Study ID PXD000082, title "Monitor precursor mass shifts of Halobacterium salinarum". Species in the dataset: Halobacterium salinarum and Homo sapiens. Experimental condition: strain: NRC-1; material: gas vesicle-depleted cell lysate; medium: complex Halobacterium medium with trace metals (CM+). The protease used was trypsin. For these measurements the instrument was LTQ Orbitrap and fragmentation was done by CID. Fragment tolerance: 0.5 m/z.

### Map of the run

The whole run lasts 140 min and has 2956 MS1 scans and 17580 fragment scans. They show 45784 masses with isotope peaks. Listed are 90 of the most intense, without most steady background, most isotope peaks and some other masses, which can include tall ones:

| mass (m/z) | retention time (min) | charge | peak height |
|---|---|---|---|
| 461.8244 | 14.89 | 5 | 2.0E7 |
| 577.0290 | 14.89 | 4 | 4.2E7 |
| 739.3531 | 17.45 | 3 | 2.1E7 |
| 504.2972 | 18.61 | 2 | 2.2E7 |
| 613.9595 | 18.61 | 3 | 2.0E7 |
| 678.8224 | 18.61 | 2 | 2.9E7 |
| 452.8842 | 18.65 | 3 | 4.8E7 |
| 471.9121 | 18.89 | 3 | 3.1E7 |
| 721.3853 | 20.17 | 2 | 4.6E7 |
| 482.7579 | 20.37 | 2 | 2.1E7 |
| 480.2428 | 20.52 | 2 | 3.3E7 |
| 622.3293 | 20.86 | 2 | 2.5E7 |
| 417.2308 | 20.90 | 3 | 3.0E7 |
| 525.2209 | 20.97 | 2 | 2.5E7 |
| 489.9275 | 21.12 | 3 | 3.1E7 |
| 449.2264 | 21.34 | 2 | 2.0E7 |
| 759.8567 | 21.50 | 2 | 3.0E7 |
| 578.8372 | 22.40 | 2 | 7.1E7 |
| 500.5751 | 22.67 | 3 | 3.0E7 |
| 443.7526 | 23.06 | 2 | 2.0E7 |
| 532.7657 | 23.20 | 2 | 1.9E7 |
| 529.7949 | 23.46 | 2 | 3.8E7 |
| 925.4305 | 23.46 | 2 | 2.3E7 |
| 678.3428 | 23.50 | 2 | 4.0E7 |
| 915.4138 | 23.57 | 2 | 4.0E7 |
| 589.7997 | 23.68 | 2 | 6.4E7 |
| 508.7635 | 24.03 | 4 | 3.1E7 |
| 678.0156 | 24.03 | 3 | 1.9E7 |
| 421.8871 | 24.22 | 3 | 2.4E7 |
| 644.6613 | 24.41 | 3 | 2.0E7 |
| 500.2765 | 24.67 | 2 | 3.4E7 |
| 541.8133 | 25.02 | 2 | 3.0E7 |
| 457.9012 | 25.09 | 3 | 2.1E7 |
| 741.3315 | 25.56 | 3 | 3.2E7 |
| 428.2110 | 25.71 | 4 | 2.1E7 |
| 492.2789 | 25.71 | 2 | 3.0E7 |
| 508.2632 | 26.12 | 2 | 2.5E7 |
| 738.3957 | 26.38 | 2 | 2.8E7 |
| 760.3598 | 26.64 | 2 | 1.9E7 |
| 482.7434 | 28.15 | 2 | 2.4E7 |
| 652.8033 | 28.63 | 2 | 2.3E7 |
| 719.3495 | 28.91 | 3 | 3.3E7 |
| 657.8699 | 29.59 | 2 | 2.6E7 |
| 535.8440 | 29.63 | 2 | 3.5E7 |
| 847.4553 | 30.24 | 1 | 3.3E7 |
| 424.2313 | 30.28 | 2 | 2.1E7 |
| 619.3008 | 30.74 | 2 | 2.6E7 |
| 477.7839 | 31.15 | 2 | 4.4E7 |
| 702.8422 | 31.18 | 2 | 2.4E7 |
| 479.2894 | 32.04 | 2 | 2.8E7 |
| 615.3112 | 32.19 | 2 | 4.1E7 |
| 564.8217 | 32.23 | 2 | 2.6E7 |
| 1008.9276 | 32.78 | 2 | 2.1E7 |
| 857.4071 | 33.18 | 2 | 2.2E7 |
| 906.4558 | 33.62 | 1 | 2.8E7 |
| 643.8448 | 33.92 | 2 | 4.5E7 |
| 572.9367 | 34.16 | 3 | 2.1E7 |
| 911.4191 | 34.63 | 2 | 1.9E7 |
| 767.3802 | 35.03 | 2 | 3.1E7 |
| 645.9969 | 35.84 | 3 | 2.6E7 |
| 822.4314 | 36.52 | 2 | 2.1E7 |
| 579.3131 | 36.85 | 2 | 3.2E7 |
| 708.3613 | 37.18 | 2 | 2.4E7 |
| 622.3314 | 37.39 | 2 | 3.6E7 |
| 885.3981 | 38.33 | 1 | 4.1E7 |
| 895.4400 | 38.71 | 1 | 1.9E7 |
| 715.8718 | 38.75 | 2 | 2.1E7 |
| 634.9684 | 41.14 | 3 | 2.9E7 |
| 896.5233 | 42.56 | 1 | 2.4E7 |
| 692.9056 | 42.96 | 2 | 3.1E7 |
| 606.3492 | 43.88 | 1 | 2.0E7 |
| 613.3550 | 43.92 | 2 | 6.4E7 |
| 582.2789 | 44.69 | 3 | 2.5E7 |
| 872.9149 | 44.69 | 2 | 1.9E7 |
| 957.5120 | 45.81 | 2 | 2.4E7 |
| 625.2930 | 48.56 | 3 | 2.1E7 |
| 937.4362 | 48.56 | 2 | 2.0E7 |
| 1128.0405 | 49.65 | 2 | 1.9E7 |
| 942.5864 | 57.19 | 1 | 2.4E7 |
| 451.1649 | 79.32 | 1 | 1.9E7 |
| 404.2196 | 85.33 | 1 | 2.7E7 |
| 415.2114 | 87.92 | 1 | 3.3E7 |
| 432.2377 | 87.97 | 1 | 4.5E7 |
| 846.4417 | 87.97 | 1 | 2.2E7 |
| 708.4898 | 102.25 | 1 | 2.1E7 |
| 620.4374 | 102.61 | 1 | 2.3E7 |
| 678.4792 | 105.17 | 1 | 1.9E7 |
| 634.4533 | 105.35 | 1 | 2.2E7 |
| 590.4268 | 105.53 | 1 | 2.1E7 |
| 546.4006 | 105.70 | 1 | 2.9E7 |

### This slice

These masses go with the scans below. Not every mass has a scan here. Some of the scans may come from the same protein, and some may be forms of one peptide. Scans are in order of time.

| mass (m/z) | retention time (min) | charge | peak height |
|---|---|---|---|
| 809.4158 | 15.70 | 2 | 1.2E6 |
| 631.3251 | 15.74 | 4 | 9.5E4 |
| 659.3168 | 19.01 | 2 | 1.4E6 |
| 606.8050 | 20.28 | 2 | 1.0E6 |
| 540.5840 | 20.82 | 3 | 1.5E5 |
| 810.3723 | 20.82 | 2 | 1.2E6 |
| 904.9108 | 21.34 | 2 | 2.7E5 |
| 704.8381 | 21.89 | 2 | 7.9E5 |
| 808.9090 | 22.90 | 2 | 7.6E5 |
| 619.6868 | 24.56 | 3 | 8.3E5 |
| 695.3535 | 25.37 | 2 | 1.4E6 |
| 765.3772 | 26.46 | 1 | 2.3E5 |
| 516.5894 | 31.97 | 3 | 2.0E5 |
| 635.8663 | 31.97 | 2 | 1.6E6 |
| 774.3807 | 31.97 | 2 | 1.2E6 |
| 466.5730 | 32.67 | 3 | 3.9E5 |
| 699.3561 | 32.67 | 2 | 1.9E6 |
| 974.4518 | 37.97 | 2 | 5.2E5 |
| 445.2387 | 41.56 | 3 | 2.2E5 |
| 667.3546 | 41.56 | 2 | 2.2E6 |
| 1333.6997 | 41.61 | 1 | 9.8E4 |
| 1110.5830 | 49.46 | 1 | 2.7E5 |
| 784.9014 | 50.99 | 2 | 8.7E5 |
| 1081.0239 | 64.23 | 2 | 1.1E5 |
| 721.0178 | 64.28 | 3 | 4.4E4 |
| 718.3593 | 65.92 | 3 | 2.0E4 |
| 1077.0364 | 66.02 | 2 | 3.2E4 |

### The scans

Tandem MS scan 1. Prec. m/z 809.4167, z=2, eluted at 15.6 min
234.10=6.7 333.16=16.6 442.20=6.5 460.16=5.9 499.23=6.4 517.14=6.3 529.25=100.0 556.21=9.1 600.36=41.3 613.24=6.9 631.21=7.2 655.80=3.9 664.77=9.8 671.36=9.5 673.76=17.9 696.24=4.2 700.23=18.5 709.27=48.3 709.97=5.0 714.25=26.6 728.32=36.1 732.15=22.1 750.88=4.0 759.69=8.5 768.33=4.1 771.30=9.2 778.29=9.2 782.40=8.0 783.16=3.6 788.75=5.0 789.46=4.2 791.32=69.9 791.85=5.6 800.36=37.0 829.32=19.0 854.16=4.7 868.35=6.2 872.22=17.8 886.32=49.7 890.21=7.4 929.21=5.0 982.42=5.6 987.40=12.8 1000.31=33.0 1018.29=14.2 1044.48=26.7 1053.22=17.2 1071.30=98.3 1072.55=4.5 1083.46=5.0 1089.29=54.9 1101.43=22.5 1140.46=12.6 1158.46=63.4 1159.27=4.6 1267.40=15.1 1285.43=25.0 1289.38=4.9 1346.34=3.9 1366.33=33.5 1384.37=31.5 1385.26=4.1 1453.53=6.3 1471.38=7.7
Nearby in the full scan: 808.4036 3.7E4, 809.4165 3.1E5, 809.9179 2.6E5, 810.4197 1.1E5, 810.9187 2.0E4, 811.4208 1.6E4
Call: VTAGMGGGTGTGAAPVVSK, 99%
From: Cell division protein FtsZ 2 (ftsZ2, P0DMR7)
Matched peaks: [(234.10, "y2"), (333.16, "y3"), (529.25, "y5"), (600.36, "y6"), (671.36, "y7"), (728.32, "y8"), (829.32, "y9"), (886.32, "y10"), (987.40, "y11"), (1044.48, "y12"), (1101.43, "y13"), (1158.46, "y14"), (1289.38, "y15"), (673.76, "y16++"), (709.27, "y17++"), (759.69, "y18++"), (460.16, "b5"), (517.14, "b6"), (631.21, "b8"), (732.15, "b9"), (890.21, "b11"), (1018.29, "b13"), (1089.29, "b14"), (1285.43, "b16"), (868.35, "y10-H2O"), (1083.46, "y13-H2O"), (1140.46, "y14-H2O"), (664.77, "y16-H2O++"), (700.23, "y17-H2O++"), (750.88, "y18-H2O++"), (442.20, "b5-H2O"), (499.23, "b6-H2O"), (556.21, "b7-H2O"), (613.24, "b8-H2O"), (714.25, "b9-H2O"), (771.30, "b10-H2O"), (872.22, "b11-H2O"), (929.21, "b12-H2O"), (1000.31, "b13-H2O"), (1071.30, "b14-H2O"), (1267.40, "b16-H2O"), (1453.53, "b18-H2O"), (800.36, "precursor-H2O++"), (1159.27, "y14 isotope")]

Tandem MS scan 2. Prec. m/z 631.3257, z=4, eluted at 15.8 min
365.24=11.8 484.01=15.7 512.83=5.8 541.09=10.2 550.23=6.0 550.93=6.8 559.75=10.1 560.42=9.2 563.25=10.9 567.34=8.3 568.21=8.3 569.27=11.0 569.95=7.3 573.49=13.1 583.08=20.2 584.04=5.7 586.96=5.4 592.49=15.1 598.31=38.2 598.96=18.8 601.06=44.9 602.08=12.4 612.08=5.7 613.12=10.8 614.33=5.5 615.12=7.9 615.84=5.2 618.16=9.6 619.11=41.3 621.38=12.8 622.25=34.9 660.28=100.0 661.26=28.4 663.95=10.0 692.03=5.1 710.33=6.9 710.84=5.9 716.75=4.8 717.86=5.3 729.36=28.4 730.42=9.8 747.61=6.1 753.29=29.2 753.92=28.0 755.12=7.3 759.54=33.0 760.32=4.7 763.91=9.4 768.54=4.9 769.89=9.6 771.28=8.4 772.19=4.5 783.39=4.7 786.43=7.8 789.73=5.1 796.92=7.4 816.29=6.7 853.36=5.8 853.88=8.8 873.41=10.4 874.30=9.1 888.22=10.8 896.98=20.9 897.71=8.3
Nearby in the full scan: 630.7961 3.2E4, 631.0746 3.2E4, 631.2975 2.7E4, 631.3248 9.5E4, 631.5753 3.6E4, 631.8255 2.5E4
Call: no confident match

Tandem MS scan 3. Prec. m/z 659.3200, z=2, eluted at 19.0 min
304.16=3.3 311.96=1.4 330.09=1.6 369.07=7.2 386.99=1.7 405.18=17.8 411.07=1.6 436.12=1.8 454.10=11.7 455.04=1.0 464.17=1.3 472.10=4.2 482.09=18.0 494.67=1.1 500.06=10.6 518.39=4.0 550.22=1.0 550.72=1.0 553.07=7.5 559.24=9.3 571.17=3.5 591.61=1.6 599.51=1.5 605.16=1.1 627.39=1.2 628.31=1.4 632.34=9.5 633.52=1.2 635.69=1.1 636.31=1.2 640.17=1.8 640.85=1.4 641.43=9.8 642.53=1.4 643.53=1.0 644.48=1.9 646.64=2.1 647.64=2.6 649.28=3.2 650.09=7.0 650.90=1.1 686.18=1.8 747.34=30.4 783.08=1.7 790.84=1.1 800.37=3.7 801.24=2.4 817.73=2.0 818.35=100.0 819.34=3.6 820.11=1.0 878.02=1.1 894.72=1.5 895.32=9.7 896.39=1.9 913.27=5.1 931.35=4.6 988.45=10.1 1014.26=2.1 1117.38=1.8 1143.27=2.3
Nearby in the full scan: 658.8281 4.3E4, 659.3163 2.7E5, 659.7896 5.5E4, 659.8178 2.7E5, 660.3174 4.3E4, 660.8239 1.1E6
Call: EAEGIADNITER, 99%
From: Cell division protein FtsZ 2 (ftsZ2, P0DMR7)
Matched peaks: [(304.16, "y2"), (405.18, "y3"), (518.39, "y4"), (632.34, "y5"), (747.34, "y6"), (818.35, "y7"), (931.35, "y8"), (988.45, "y9"), (559.24, "y10++"), (500.06, "b5"), (571.17, "b6"), (1014.26, "b10"), (1143.27, "b11"), (369.07, "b4-H2O"), (482.09, "b5-H2O"), (553.07, "b6-H2O"), (895.32, "b9-H2O"), (472.10, "a5"), (633.52, "y5 isotope"), (819.34, "y7 isotope")]

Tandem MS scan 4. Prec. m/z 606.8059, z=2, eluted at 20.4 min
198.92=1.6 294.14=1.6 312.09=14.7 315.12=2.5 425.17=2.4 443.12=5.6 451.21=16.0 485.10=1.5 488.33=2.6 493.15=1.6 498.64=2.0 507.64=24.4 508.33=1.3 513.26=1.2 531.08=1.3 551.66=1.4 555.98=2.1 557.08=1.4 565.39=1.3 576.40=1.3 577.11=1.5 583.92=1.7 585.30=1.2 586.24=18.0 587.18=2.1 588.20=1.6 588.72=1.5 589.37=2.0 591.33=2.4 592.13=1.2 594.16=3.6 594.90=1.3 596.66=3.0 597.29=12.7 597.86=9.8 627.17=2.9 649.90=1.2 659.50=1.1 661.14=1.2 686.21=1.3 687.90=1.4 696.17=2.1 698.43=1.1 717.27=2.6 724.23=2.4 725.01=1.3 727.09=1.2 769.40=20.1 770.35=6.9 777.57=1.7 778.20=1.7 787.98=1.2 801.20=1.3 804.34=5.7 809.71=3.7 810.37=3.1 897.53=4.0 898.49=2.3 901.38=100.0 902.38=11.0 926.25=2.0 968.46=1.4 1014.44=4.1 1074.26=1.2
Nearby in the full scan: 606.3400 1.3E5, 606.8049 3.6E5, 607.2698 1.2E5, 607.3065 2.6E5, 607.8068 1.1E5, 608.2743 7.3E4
Call: TPIPSMPGQER, 95%
From: Delta-aminolevulinic acid dehydratase (hem2, Q9HMZ1)
Matched peaks: [(586.24, "y5"), (717.27, "y6"), (804.34, "y7"), (901.38, "y8"), (451.21, "y8++"), (1014.44, "y9"), (507.64, "y9++"), (312.09, "b3"), (627.17, "b6"), (724.23, "b7"), (597.86, "precursor-H2O++"), (587.18, "y5 isotope"), (902.38, "y8 isotope")]

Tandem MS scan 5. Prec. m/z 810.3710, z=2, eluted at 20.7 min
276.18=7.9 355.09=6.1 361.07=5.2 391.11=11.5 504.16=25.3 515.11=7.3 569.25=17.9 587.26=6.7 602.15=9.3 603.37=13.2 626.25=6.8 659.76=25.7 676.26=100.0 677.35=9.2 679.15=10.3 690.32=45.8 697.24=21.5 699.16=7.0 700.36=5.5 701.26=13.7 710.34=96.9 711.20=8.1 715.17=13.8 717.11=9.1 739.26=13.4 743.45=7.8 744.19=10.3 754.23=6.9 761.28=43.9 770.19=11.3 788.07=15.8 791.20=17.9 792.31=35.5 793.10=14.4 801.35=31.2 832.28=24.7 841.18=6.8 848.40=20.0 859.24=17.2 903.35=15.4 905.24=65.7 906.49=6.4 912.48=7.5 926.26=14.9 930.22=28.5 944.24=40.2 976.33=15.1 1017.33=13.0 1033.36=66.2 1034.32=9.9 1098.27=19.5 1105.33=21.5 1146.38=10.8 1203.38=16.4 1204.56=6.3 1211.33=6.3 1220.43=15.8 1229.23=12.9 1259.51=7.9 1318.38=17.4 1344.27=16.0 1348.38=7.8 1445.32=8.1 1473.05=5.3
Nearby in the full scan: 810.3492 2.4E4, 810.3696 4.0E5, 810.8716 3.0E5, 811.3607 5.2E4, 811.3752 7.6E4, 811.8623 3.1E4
Call: SLTN[Deamidated]GLGAGGDPSMGER, 95%
From: Cell division protein FtsZ 2 (ftsZ2, P0DMR7)
Matched peaks: [(361.07, "y3"), (676.26, "y6"), (791.20, "y7"), (848.40, "y8"), (905.24, "y9"), (976.33, "y10"), (1033.36, "y11"), (1146.38, "y12"), (1203.38, "y13"), (602.15, "y13++"), (1318.38, "y14"), (659.76, "y14++"), (710.34, "y15++"), (587.26, "b6"), (715.17, "b8"), (944.24, "b11"), (1259.51, "b14"), (1445.32, "b16"), (569.25, "b6-H2O"), (626.25, "b7-H2O"), (697.24, "b8-H2O"), (754.23, "b9-H2O"), (926.26, "b11-H2O"), (801.35, "precursor-H2O++"), (677.35, "y6 isotope"), (1034.32, "y11 isotope"), (1204.56, "y13 isotope")]

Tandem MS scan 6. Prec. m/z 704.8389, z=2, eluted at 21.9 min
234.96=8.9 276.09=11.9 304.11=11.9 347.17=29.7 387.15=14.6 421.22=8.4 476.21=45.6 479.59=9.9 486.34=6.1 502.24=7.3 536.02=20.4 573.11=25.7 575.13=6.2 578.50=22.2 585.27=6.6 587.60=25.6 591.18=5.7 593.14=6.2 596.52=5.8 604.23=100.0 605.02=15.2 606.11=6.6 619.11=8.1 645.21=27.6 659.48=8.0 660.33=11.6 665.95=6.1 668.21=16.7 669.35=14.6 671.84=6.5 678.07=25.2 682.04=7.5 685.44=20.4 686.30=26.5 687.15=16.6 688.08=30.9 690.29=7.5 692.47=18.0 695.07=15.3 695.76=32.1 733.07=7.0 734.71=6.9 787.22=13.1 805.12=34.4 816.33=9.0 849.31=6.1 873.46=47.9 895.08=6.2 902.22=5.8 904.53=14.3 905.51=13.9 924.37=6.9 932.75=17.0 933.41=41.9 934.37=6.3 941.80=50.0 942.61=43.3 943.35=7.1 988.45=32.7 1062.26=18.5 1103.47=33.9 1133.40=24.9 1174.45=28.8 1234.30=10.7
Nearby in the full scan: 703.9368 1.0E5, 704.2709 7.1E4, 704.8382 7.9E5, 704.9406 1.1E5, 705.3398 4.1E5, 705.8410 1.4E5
Call: AYADDGIVQEATR, 99%
From: Delta-aminolevulinic acid dehydratase (hem2, Q9HMZ1)
Matched peaks: [(276.09, "y2"), (347.17, "y3"), (476.21, "y4"), (604.23, "y5"), (816.33, "y7"), (873.46, "y8"), (988.45, "y9"), (1103.47, "y10"), (1174.45, "y11"), (234.96, "b2"), (421.22, "b4"), (536.02, "b5"), (593.14, "b6"), (933.41, "b9"), (1062.26, "b10"), (1133.40, "b11"), (686.30, "y6-NH3"), (575.13, "b6-H2O"), (787.22, "b8-H2O"), (695.76, "precursor-H2O++"), (934.37, "b9 isotope")]

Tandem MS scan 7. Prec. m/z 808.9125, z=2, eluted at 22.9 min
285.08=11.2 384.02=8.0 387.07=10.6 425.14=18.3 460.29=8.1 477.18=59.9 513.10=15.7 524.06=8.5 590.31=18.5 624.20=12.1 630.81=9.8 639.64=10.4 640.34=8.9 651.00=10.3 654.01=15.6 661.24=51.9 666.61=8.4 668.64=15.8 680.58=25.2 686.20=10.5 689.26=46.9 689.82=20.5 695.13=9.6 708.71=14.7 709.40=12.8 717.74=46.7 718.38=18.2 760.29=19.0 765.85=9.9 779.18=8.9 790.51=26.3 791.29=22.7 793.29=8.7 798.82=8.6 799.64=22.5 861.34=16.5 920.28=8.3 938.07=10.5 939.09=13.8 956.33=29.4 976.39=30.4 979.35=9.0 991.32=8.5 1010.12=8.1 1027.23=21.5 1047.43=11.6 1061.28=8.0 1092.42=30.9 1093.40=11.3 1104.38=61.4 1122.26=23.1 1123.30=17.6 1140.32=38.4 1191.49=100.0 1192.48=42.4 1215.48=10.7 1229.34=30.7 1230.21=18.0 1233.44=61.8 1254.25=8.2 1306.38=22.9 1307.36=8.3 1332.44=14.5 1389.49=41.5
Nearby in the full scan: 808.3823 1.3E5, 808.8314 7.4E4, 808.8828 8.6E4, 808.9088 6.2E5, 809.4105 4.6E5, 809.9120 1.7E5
Call: NIGVEGADTVAINTDK, 99%
From: Cell division protein FtsZ 2 (ftsZ2, P0DMR7)
Matched peaks: [(477.18, "y4"), (590.31, "y5"), (661.24, "y6"), (760.29, "y7"), (861.34, "y8"), (976.39, "y9"), (1047.43, "y10"), (524.06, "y10++"), (1104.38, "y11"), (1233.44, "y12"), (1332.44, "y13"), (666.61, "y13++"), (1389.49, "y14"), (695.13, "y14++"), (285.08, "b3"), (384.02, "b4"), (513.10, "b5"), (956.33, "b10"), (1027.23, "b11"), (1140.32, "b12"), (1215.48, "y12-H2O"), (624.20, "b7-NH3"), (799.64, "precursor-H2O++")]

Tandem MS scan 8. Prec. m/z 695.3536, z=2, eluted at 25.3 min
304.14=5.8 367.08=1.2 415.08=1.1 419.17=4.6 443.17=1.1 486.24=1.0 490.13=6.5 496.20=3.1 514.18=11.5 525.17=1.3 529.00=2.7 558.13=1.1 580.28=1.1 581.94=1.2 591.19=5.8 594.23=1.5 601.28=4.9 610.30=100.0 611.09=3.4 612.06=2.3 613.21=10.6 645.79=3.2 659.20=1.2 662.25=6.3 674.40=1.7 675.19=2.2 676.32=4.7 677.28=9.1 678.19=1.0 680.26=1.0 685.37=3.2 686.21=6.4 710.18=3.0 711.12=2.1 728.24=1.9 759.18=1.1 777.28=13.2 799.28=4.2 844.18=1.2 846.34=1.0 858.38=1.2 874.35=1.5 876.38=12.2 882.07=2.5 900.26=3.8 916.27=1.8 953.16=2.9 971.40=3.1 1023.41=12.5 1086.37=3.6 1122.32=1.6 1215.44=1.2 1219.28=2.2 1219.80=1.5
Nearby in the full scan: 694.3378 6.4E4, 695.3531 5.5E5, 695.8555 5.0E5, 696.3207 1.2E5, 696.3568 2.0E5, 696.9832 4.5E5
Call: VAPVFVDATADER, 99%
From: Delta-aminolevulinic acid dehydratase (hem2, Q9HMZ1)
Matched peaks: [(304.14, "y2"), (419.17, "y3"), (490.13, "y4"), (591.19, "y5"), (662.25, "y6"), (777.28, "y7"), (876.38, "y8"), (1023.41, "y9"), (610.30, "y11++"), (645.79, "y12++"), (514.18, "b5"), (613.21, "b6"), (799.28, "b8"), (900.26, "b9"), (971.40, "b10"), (1086.37, "b11"), (601.28, "y11-H2O++"), (496.20, "b5-H2O"), (710.18, "b7-H2O"), (686.21, "precursor-H2O++")]

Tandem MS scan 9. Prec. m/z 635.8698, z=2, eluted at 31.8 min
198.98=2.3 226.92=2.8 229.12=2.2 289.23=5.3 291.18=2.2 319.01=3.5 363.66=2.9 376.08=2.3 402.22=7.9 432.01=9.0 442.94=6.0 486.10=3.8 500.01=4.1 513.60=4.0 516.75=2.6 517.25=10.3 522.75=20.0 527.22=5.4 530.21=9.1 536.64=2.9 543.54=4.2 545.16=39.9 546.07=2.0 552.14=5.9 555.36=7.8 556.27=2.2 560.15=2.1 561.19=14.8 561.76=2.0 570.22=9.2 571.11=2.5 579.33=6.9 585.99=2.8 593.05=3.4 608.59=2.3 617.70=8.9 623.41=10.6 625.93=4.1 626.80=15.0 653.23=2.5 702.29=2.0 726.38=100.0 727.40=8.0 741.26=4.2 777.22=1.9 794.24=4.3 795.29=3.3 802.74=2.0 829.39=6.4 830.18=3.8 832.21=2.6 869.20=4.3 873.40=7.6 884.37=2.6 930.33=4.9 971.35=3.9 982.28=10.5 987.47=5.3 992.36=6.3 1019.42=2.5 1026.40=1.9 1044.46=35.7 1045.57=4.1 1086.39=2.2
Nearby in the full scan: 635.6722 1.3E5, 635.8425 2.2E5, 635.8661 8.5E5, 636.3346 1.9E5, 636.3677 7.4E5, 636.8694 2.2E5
Call: IIGGGFPVGAIGGR, 99%
From: Glutamate-1-semialdehyde 2,1-aminomutase (hemL, Q9HMY8)
Matched peaks: [(289.23, "y3"), (402.22, "y4"), (530.21, "y6"), (726.38, "y8"), (363.66, "y8++"), (873.40, "y9"), (930.33, "y10"), (987.47, "y11"), (1044.46, "y12"), (522.75, "y12++"), (579.33, "y13++"), (545.16, "b6"), (741.26, "b8"), (527.22, "b6-H2O"), (517.25, "a6"), (626.80, "precursor-H2O++"), (546.07, "b6 isotope"), (727.40, "y8 isotope"), (1045.57, "y12 isotope")]

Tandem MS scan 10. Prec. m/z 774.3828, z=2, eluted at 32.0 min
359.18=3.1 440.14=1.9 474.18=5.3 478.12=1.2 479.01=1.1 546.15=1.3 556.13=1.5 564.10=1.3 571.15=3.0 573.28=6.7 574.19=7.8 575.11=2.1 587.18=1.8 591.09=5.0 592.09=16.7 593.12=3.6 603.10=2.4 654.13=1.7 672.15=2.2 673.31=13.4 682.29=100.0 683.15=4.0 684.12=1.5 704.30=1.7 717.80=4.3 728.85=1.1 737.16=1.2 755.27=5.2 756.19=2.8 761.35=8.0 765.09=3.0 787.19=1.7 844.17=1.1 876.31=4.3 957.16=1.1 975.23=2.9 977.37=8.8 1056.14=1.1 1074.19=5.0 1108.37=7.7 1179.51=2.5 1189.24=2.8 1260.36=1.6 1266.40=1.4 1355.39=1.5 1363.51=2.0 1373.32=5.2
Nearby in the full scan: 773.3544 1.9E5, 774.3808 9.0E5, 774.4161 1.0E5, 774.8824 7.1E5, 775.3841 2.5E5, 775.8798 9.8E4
Call: IAPSAMTDGMVDAIR, 99%
From: Delta-aminolevulinic acid dehydratase (hem2, Q9HMZ1)
Matched peaks: [(359.18, "y3"), (474.18, "y4"), (573.28, "y5"), (704.30, "y6"), (761.35, "y7"), (876.31, "y8"), (977.37, "y9"), (1108.37, "y10"), (1179.51, "y11"), (1363.51, "y13"), (682.29, "y13++"), (717.80, "y14++"), (571.15, "b6"), (672.15, "b7"), (975.23, "b10"), (1074.19, "b11"), (1189.24, "b12"), (673.31, "y13-H2O++")]

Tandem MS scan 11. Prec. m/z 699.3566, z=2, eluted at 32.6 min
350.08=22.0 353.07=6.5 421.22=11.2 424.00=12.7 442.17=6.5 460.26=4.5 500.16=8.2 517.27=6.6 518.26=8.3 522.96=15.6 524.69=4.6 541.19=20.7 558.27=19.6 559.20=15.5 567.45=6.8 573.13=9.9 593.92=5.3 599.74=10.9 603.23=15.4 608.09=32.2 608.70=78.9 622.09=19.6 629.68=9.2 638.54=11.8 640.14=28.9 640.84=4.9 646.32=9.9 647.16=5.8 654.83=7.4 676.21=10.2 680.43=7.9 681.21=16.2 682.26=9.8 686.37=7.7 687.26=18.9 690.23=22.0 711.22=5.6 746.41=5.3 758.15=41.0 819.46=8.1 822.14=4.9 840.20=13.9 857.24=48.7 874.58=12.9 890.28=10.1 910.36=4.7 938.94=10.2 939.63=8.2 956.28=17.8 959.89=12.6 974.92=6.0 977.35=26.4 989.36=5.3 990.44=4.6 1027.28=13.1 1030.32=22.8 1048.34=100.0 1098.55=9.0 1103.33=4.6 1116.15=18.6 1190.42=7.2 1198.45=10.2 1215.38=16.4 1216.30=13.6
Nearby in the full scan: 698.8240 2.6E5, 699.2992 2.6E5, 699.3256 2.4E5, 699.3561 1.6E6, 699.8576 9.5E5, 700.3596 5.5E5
Call: EGLAAVVAEHAPAY, 99%
From: Glutamate-1-semialdehyde 2,1-aminomutase (hemL, Q9HMY8)
Matched peaks: [(350.08, "y3"), (421.22, "y4"), (558.27, "y5"), (687.26, "y6"), (758.15, "y7"), (857.24, "y8"), (956.28, "y9"), (1027.28, "y10"), (1098.55, "y11"), (442.17, "b5"), (541.19, "b6"), (640.14, "b7"), (711.22, "b8"), (840.20, "b9"), (977.35, "b10"), (1048.34, "b11"), (608.70, "b13++"), (353.07, "b4-H2O"), (424.00, "b5-H2O"), (522.96, "b6-H2O"), (622.09, "b7-H2O"), (822.14, "b9-H2O"), (1030.32, "b11-H2O"), (1198.45, "b13-H2O"), (690.23, "precursor-H2O++")]

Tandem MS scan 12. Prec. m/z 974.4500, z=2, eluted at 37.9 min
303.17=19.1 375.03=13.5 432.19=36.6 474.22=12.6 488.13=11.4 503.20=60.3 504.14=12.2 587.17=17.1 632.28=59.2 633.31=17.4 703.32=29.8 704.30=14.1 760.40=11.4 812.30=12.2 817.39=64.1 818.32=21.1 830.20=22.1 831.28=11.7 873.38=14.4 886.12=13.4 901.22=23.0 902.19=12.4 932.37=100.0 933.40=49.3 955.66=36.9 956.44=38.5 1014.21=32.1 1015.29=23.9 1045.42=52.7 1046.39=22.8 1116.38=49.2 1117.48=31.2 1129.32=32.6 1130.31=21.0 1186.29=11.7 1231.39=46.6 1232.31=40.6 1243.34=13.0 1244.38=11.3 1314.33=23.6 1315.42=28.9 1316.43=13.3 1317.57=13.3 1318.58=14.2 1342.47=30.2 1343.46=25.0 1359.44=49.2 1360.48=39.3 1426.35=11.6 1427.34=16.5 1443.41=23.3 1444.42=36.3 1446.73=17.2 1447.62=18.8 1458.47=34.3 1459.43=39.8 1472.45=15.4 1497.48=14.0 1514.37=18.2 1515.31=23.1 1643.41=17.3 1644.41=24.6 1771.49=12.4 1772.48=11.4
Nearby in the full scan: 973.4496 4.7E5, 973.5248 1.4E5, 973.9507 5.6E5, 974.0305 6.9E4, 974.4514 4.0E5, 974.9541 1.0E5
Call: MQDIVQDALDNAEAEQR selected as M+2, 90%
From: Cell division protein FtsZ 2 (ftsZ2, P0DMR7)
Matched peaks: [(303.17, "y2"), (432.19, "y3"), (503.20, "y4"), (632.28, "y5"), (703.32, "y6"), (817.39, "y7"), (932.37, "y8"), (1045.42, "y9"), (1116.38, "y10"), (1231.39, "y11"), (1359.44, "y12"), (1458.47, "y13"), (375.03, "b3"), (488.13, "b4"), (587.17, "b5"), (830.20, "b7"), (901.22, "b8"), (1014.21, "b9"), (1129.32, "b10"), (1243.34, "b11"), (1314.33, "b12"), (1443.41, "b13"), (1514.37, "b14"), (1643.41, "b15"), (1771.49, "b16"), (812.30, "b7-H2O"), (1497.48, "b14-NH3"), (873.38, "a8"), (504.14, "y4 isotope"), (633.31, "y5 isotope"), (704.30, "y6 isotope"), (818.32, "y7 isotope"), (831.28, "b7 isotope"), (902.19, "b8 isotope"), (933.40, "y8 isotope"), (1015.29, "b9 isotope"), (1046.39, "y9 isotope"), (1117.48, "y10 isotope"), (1130.31, "b10 isotope"), (1232.31, "y11 isotope"), (1244.38, "b11 isotope"), (1360.48, "y12 isotope"), (1772.48, "b16 isotope")]

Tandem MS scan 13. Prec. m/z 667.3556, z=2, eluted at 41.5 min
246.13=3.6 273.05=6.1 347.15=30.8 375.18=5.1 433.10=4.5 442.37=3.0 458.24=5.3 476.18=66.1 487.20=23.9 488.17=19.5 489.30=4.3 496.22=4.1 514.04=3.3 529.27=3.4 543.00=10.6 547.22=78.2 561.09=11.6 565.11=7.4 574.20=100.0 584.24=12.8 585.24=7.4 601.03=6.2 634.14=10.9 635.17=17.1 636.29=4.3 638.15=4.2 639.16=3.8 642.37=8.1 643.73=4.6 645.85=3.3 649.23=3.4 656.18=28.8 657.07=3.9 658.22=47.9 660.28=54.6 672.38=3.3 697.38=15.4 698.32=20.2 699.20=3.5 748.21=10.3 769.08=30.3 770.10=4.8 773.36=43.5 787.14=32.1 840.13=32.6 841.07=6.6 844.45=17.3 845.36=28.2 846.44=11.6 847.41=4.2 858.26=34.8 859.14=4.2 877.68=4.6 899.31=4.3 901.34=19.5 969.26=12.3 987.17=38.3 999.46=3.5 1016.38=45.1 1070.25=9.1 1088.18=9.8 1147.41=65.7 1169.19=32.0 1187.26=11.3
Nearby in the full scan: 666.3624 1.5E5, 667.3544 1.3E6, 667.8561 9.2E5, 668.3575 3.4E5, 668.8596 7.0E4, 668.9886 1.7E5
Call: SVMDQIIAETVK, 99%
From: Cell division protein FtsZ 2 (ftsZ2, P0DMR7)
Matched peaks: [(246.13, "y2"), (347.15, "y3"), (476.18, "y4"), (547.22, "y5"), (660.28, "y6"), (773.36, "y7"), (901.34, "y8"), (1016.38, "y9"), (1147.41, "y10"), (574.20, "y10++"), (433.10, "b4"), (561.09, "b5"), (787.14, "b7"), (858.26, "b8"), (987.17, "b9"), (1088.18, "b10"), (1187.26, "b11"), (458.24, "y4-H2O"), (529.27, "y5-H2O"), (999.46, "y9-NH3"), (543.00, "b5-H2O"), (656.18, "b6-H2O"), (969.26, "b9-H2O"), (1070.25, "b10-H2O"), (658.22, "precursor-H2O++"), (859.14, "b8 isotope")]

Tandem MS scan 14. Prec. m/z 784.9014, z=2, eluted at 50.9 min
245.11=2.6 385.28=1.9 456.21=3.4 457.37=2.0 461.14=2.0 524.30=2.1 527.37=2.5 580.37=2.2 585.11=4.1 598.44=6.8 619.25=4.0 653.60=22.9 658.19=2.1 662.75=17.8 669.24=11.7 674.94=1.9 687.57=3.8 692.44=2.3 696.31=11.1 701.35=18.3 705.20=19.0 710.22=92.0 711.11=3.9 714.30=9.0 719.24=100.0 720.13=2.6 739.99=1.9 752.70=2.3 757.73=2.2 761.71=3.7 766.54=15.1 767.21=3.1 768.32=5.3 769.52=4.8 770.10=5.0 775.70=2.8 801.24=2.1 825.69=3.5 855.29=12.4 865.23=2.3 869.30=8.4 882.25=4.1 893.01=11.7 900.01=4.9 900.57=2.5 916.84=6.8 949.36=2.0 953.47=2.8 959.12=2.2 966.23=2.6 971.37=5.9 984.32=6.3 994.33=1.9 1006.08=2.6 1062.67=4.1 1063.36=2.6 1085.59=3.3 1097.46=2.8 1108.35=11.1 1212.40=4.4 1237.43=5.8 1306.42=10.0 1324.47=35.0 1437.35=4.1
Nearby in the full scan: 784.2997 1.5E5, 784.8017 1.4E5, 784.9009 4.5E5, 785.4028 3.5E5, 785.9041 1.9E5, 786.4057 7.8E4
Call: GWLDLESVAHESLL, 99%
From: Delta-aminolevulinic acid dehydratase (hem2, Q9HMZ1)
Matched peaks: [(245.11, "y2"), (461.14, "y4"), (669.24, "y6"), (768.32, "y7"), (855.29, "y8"), (984.32, "y9"), (1097.46, "y10"), (1212.40, "y11"), (585.11, "b5"), (714.30, "b6"), (801.24, "b7"), (971.37, "b9"), (1108.35, "b10"), (1237.43, "b11"), (1324.47, "b12"), (662.75, "b12++"), (719.24, "b13++"), (696.31, "b6-H2O"), (882.25, "b8-H2O"), (953.47, "b9-H2O"), (1306.42, "b12-H2O"), (710.22, "b13-H2O++")]

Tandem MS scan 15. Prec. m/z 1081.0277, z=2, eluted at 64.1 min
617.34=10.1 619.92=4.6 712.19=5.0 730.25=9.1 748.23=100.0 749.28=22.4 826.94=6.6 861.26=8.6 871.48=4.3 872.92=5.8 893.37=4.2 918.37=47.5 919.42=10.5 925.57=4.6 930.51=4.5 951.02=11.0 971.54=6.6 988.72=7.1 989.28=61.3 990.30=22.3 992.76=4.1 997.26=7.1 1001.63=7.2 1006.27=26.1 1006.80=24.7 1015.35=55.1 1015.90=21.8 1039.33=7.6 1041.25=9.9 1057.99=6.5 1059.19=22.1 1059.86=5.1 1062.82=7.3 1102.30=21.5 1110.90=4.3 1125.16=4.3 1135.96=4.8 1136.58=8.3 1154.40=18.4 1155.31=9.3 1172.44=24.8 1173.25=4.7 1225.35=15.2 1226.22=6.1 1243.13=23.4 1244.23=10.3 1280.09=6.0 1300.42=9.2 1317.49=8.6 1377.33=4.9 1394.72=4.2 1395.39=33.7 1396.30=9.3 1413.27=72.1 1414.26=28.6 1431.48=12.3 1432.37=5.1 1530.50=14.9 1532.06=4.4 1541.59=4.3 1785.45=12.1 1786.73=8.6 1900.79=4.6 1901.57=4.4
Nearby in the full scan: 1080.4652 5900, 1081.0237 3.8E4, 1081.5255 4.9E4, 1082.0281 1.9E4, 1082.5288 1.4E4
Call: DSVDTLVDDVIAGLKDEDEL, 99%
From: MTH865 family protein (VNG_0574C, Q9HRR9)
Matched peaks: [(619.92, "y5"), (748.23, "y6"), (861.26, "y7"), (918.37, "y8"), (989.28, "y9"), (1102.30, "y10"), (1431.48, "y13"), (1530.50, "y14"), (872.92, "y16++"), (930.51, "y17++"), (730.25, "b7"), (1059.19, "b10"), (1172.44, "b11"), (1243.13, "b12"), (1300.42, "b13"), (1413.27, "b14"), (1541.59, "b15"), (1785.45, "b17"), (893.37, "b17++"), (1900.79, "b18"), (951.02, "b18++"), (1015.35, "b19++"), (712.19, "b7-H2O"), (1041.25, "b10-H2O"), (1154.40, "b11-H2O"), (1225.35, "b12-H2O"), (1395.39, "b14-H2O"), (749.28, "y6 isotope"), (919.42, "y8 isotope"), (990.30, "y9 isotope"), (1155.31, "b11-H2O isotope"), (1173.25, "b11 isotope"), (1226.22, "b12-H2O isotope"), (1244.23, "b12 isotope"), (1396.30, "b14-H2O isotope"), (1414.26, "b14 isotope"), (1432.37, "y13 isotope")]

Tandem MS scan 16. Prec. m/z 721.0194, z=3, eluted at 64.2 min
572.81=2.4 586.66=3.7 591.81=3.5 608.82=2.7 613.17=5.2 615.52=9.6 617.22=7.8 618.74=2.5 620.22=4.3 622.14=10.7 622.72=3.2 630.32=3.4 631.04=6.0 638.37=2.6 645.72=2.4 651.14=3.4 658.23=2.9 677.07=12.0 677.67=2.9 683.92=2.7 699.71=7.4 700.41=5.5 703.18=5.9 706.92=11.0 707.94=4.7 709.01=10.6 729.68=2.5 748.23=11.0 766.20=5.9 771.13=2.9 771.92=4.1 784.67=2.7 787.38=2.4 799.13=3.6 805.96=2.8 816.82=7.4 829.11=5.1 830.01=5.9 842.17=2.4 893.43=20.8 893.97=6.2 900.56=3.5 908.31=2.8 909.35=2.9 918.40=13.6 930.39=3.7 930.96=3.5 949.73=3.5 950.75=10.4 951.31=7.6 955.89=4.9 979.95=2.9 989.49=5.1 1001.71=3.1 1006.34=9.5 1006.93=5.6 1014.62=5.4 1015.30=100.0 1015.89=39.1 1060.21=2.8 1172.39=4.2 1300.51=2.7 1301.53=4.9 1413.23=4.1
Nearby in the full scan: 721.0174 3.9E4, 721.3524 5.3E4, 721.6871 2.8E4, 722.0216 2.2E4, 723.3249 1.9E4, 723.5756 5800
The same neutral mass as scan 15, at another charge and at about the same time. The peaks in common include scan 15's b17++, b18++, b19++, y5, y6, y8, y9 and y17++.
Call: DSVDTLVDDVIAGLKDEDEL, 99%
From: MTH865 family protein (VNG_0574C, Q9HRR9)
Matched peaks: [(620.22, "y5"), (748.23, "y6"), (918.40, "y8"), (989.49, "y9"), (930.39, "y17++"), (979.95, "y18++"), (1172.39, "b11"), (622.14, "b12++"), (1300.51, "b13"), (893.43, "b17++"), (950.75, "b18++"), (1015.30, "b19++"), (1006.34, "b19-H2O++")]

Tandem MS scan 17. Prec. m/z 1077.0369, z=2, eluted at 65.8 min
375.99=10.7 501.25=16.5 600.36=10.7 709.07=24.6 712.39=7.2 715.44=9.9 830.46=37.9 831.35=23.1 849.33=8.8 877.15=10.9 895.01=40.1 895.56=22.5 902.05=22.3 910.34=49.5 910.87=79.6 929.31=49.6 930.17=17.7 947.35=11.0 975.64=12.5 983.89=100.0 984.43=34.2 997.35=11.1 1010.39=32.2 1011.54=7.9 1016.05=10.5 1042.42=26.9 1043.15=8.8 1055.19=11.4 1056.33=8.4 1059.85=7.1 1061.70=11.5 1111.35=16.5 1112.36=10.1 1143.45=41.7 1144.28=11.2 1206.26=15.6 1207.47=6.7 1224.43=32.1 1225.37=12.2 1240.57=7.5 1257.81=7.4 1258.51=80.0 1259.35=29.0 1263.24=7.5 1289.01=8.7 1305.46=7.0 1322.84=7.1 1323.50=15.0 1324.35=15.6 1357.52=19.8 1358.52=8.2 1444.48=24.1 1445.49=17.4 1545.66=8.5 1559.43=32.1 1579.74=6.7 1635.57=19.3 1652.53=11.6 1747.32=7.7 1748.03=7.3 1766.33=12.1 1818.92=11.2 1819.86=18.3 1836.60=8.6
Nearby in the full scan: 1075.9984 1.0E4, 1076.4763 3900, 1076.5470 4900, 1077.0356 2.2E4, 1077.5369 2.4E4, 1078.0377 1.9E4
Call: ADFPYDSVDTLVDDVIAGLK, 99%
From: MTH865 family protein (VNG_0574C, Q9HRR9)
Matched peaks: [(501.25, "y5"), (600.36, "y6"), (715.44, "y7"), (830.46, "y8"), (929.31, "y9"), (1042.42, "y10"), (1143.45, "y11"), (1258.51, "y12"), (1357.52, "y13"), (1444.48, "y14"), (1559.43, "y15"), (1819.86, "y17"), (910.87, "y17++"), (983.89, "y18++"), (709.07, "b6"), (895.01, "b8"), (1010.39, "b9"), (1111.35, "b10"), (1224.43, "b11"), (1323.50, "b12"), (1652.53, "b15"), (1836.60, "b17"), (1240.57, "y12-H2O"), (877.15, "b8-H2O"), (1206.26, "b11-H2O"), (1305.46, "b12-H2O"), (831.35, "y8 isotope"), (930.17, "y9 isotope"), (1011.54, "b9 isotope"), (1112.36, "b10 isotope"), (1144.28, "y11 isotope"), (1225.37, "b11 isotope"), (1259.35, "y12 isotope"), (1324.35, "b12 isotope"), (1358.52, "y13 isotope"), (1445.49, "y14 isotope")]

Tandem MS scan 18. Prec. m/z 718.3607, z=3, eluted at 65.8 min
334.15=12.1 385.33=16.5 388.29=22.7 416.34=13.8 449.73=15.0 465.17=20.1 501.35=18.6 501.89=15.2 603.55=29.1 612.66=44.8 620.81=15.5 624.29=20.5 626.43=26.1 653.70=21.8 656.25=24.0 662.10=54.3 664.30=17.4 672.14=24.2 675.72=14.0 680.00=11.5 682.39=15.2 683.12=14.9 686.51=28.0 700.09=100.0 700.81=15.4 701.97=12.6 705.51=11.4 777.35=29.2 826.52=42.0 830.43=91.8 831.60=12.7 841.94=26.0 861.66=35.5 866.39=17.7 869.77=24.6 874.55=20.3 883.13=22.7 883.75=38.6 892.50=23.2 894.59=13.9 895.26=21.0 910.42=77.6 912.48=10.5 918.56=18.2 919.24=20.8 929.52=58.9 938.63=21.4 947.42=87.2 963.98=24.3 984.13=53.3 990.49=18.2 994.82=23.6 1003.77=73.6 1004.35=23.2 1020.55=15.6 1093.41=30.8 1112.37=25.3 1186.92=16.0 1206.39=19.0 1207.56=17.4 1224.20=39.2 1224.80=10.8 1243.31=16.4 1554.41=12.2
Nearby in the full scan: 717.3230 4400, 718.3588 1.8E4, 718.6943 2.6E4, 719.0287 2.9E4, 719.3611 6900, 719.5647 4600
Same neutral mass as scan 17, in a different charge state and at about the same time. Shared peaks include scan 17's b8, y5, y8, y9, y17++ and y18++.
Call: ADFPYDSVDTLVDDVIAGLK, 90%
From: MTH865 family protein (VNG_0574C, Q9HRR9)
Matched peaks: [(388.29, "y4"), (501.35, "y5"), (830.43, "y8"), (929.52, "y9"), (861.66, "y16++"), (910.42, "y17++"), (984.13, "y18++"), (334.15, "b3"), (895.26, "b8"), (612.66, "b11++"), (662.10, "b12++"), (777.35, "b14++"), (826.52, "b15++"), (883.75, "b16++"), (919.24, "b17++"), (947.42, "b18++"), (1003.77, "b19++"), (912.48, "y9-NH3"), (1093.41, "b10-H2O"), (874.55, "b16-H2O++"), (938.63, "b18-H2O++"), (831.60, "y8 isotope")]

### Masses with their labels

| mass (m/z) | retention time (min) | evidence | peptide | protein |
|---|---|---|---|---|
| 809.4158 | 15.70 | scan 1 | VTAGMGGGTGTGAAPVVSK | ftsZ2 |
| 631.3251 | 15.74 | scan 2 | unlabelled | - |
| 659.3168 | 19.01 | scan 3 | EAEGIADNITER | ftsZ2 |
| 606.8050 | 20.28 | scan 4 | TPIPSMPGQER | hem2 |
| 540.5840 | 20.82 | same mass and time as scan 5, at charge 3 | SLTN[Deamidated]GLGAGGDPSMGER | ftsZ2 |
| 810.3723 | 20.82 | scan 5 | SLTN[Deamidated]GLGAGGDPSMGER | ftsZ2 |
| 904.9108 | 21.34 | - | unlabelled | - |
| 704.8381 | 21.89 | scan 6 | AYADDGIVQEATR | hem2 |
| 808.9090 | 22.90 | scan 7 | NIGVEGADTVAINTDK | ftsZ2 |
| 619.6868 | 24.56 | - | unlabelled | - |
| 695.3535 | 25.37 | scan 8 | VAPVFVDATADER | hem2 |
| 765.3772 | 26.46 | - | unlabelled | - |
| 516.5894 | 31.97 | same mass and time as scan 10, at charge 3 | IAPSAMTDGMVDAIR | hem2 |
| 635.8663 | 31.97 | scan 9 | IIGGGFPVGAIGGR | hemL |
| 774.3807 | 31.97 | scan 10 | IAPSAMTDGMVDAIR | hem2 |
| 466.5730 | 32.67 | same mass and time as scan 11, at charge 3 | EGLAAVVAEHAPAY | hemL |
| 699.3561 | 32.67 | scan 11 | EGLAAVVAEHAPAY | hemL |
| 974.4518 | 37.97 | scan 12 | MQDIVQDALDNAEAEQR selected as M+2 | ftsZ2 |
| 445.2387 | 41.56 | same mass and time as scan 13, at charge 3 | SVMDQIIAETVK | ftsZ2 |
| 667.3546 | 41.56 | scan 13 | SVMDQIIAETVK | ftsZ2 |
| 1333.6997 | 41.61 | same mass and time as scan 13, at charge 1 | SVMDQIIAETVK | ftsZ2 |
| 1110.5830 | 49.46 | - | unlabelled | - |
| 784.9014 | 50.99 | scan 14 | GWLDLESVAHESLL | hem2 |
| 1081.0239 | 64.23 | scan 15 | DSVDTLVDDVIAGLKDEDEL | MTH865 family protein (Q9HRR9) |
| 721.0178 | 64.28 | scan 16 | DSVDTLVDDVIAGLKDEDEL | MTH865 family protein (Q9HRR9) |
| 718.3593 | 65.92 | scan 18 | ADFPYDSVDTLVDDVIAGLK | MTH865 family protein (Q9HRR9) |
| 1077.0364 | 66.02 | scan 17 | ADFPYDSVDTLVDDVIAGLK | MTH865 family protein (Q9HRR9) |

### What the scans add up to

- Scans 1, 3, 5, 7, 12 and 13: 6 peptides of Cell division protein FtsZ 2 (ftsZ2, P0DMR7). These scans cover residues 1-17, 51-66, 83-99, 120-138, 201-212 and 291-302 of its 393 residues.
- Scans 4, 6, 8, 10 and 14: 5 peptides of Delta-aminolevulinic acid dehydratase (hem2, Q9HMZ1). These scans cover residues 30-53, 90-102, 166-180 and 291-304 of its 326 residues.
- Scans 9 and 11: 2 peptides of Glutamate-1-semialdehyde 2,1-aminomutase (hemL, Q9HMY8). These scans cover residues 265-278 and 332-345 of its 445 residues.
- Scans 15, 16, 17 and 18: 2 peptides of MTH865 family protein (VNG_0574C, Q9HRR9). These scans cover residues 61-85 of its 85 residues.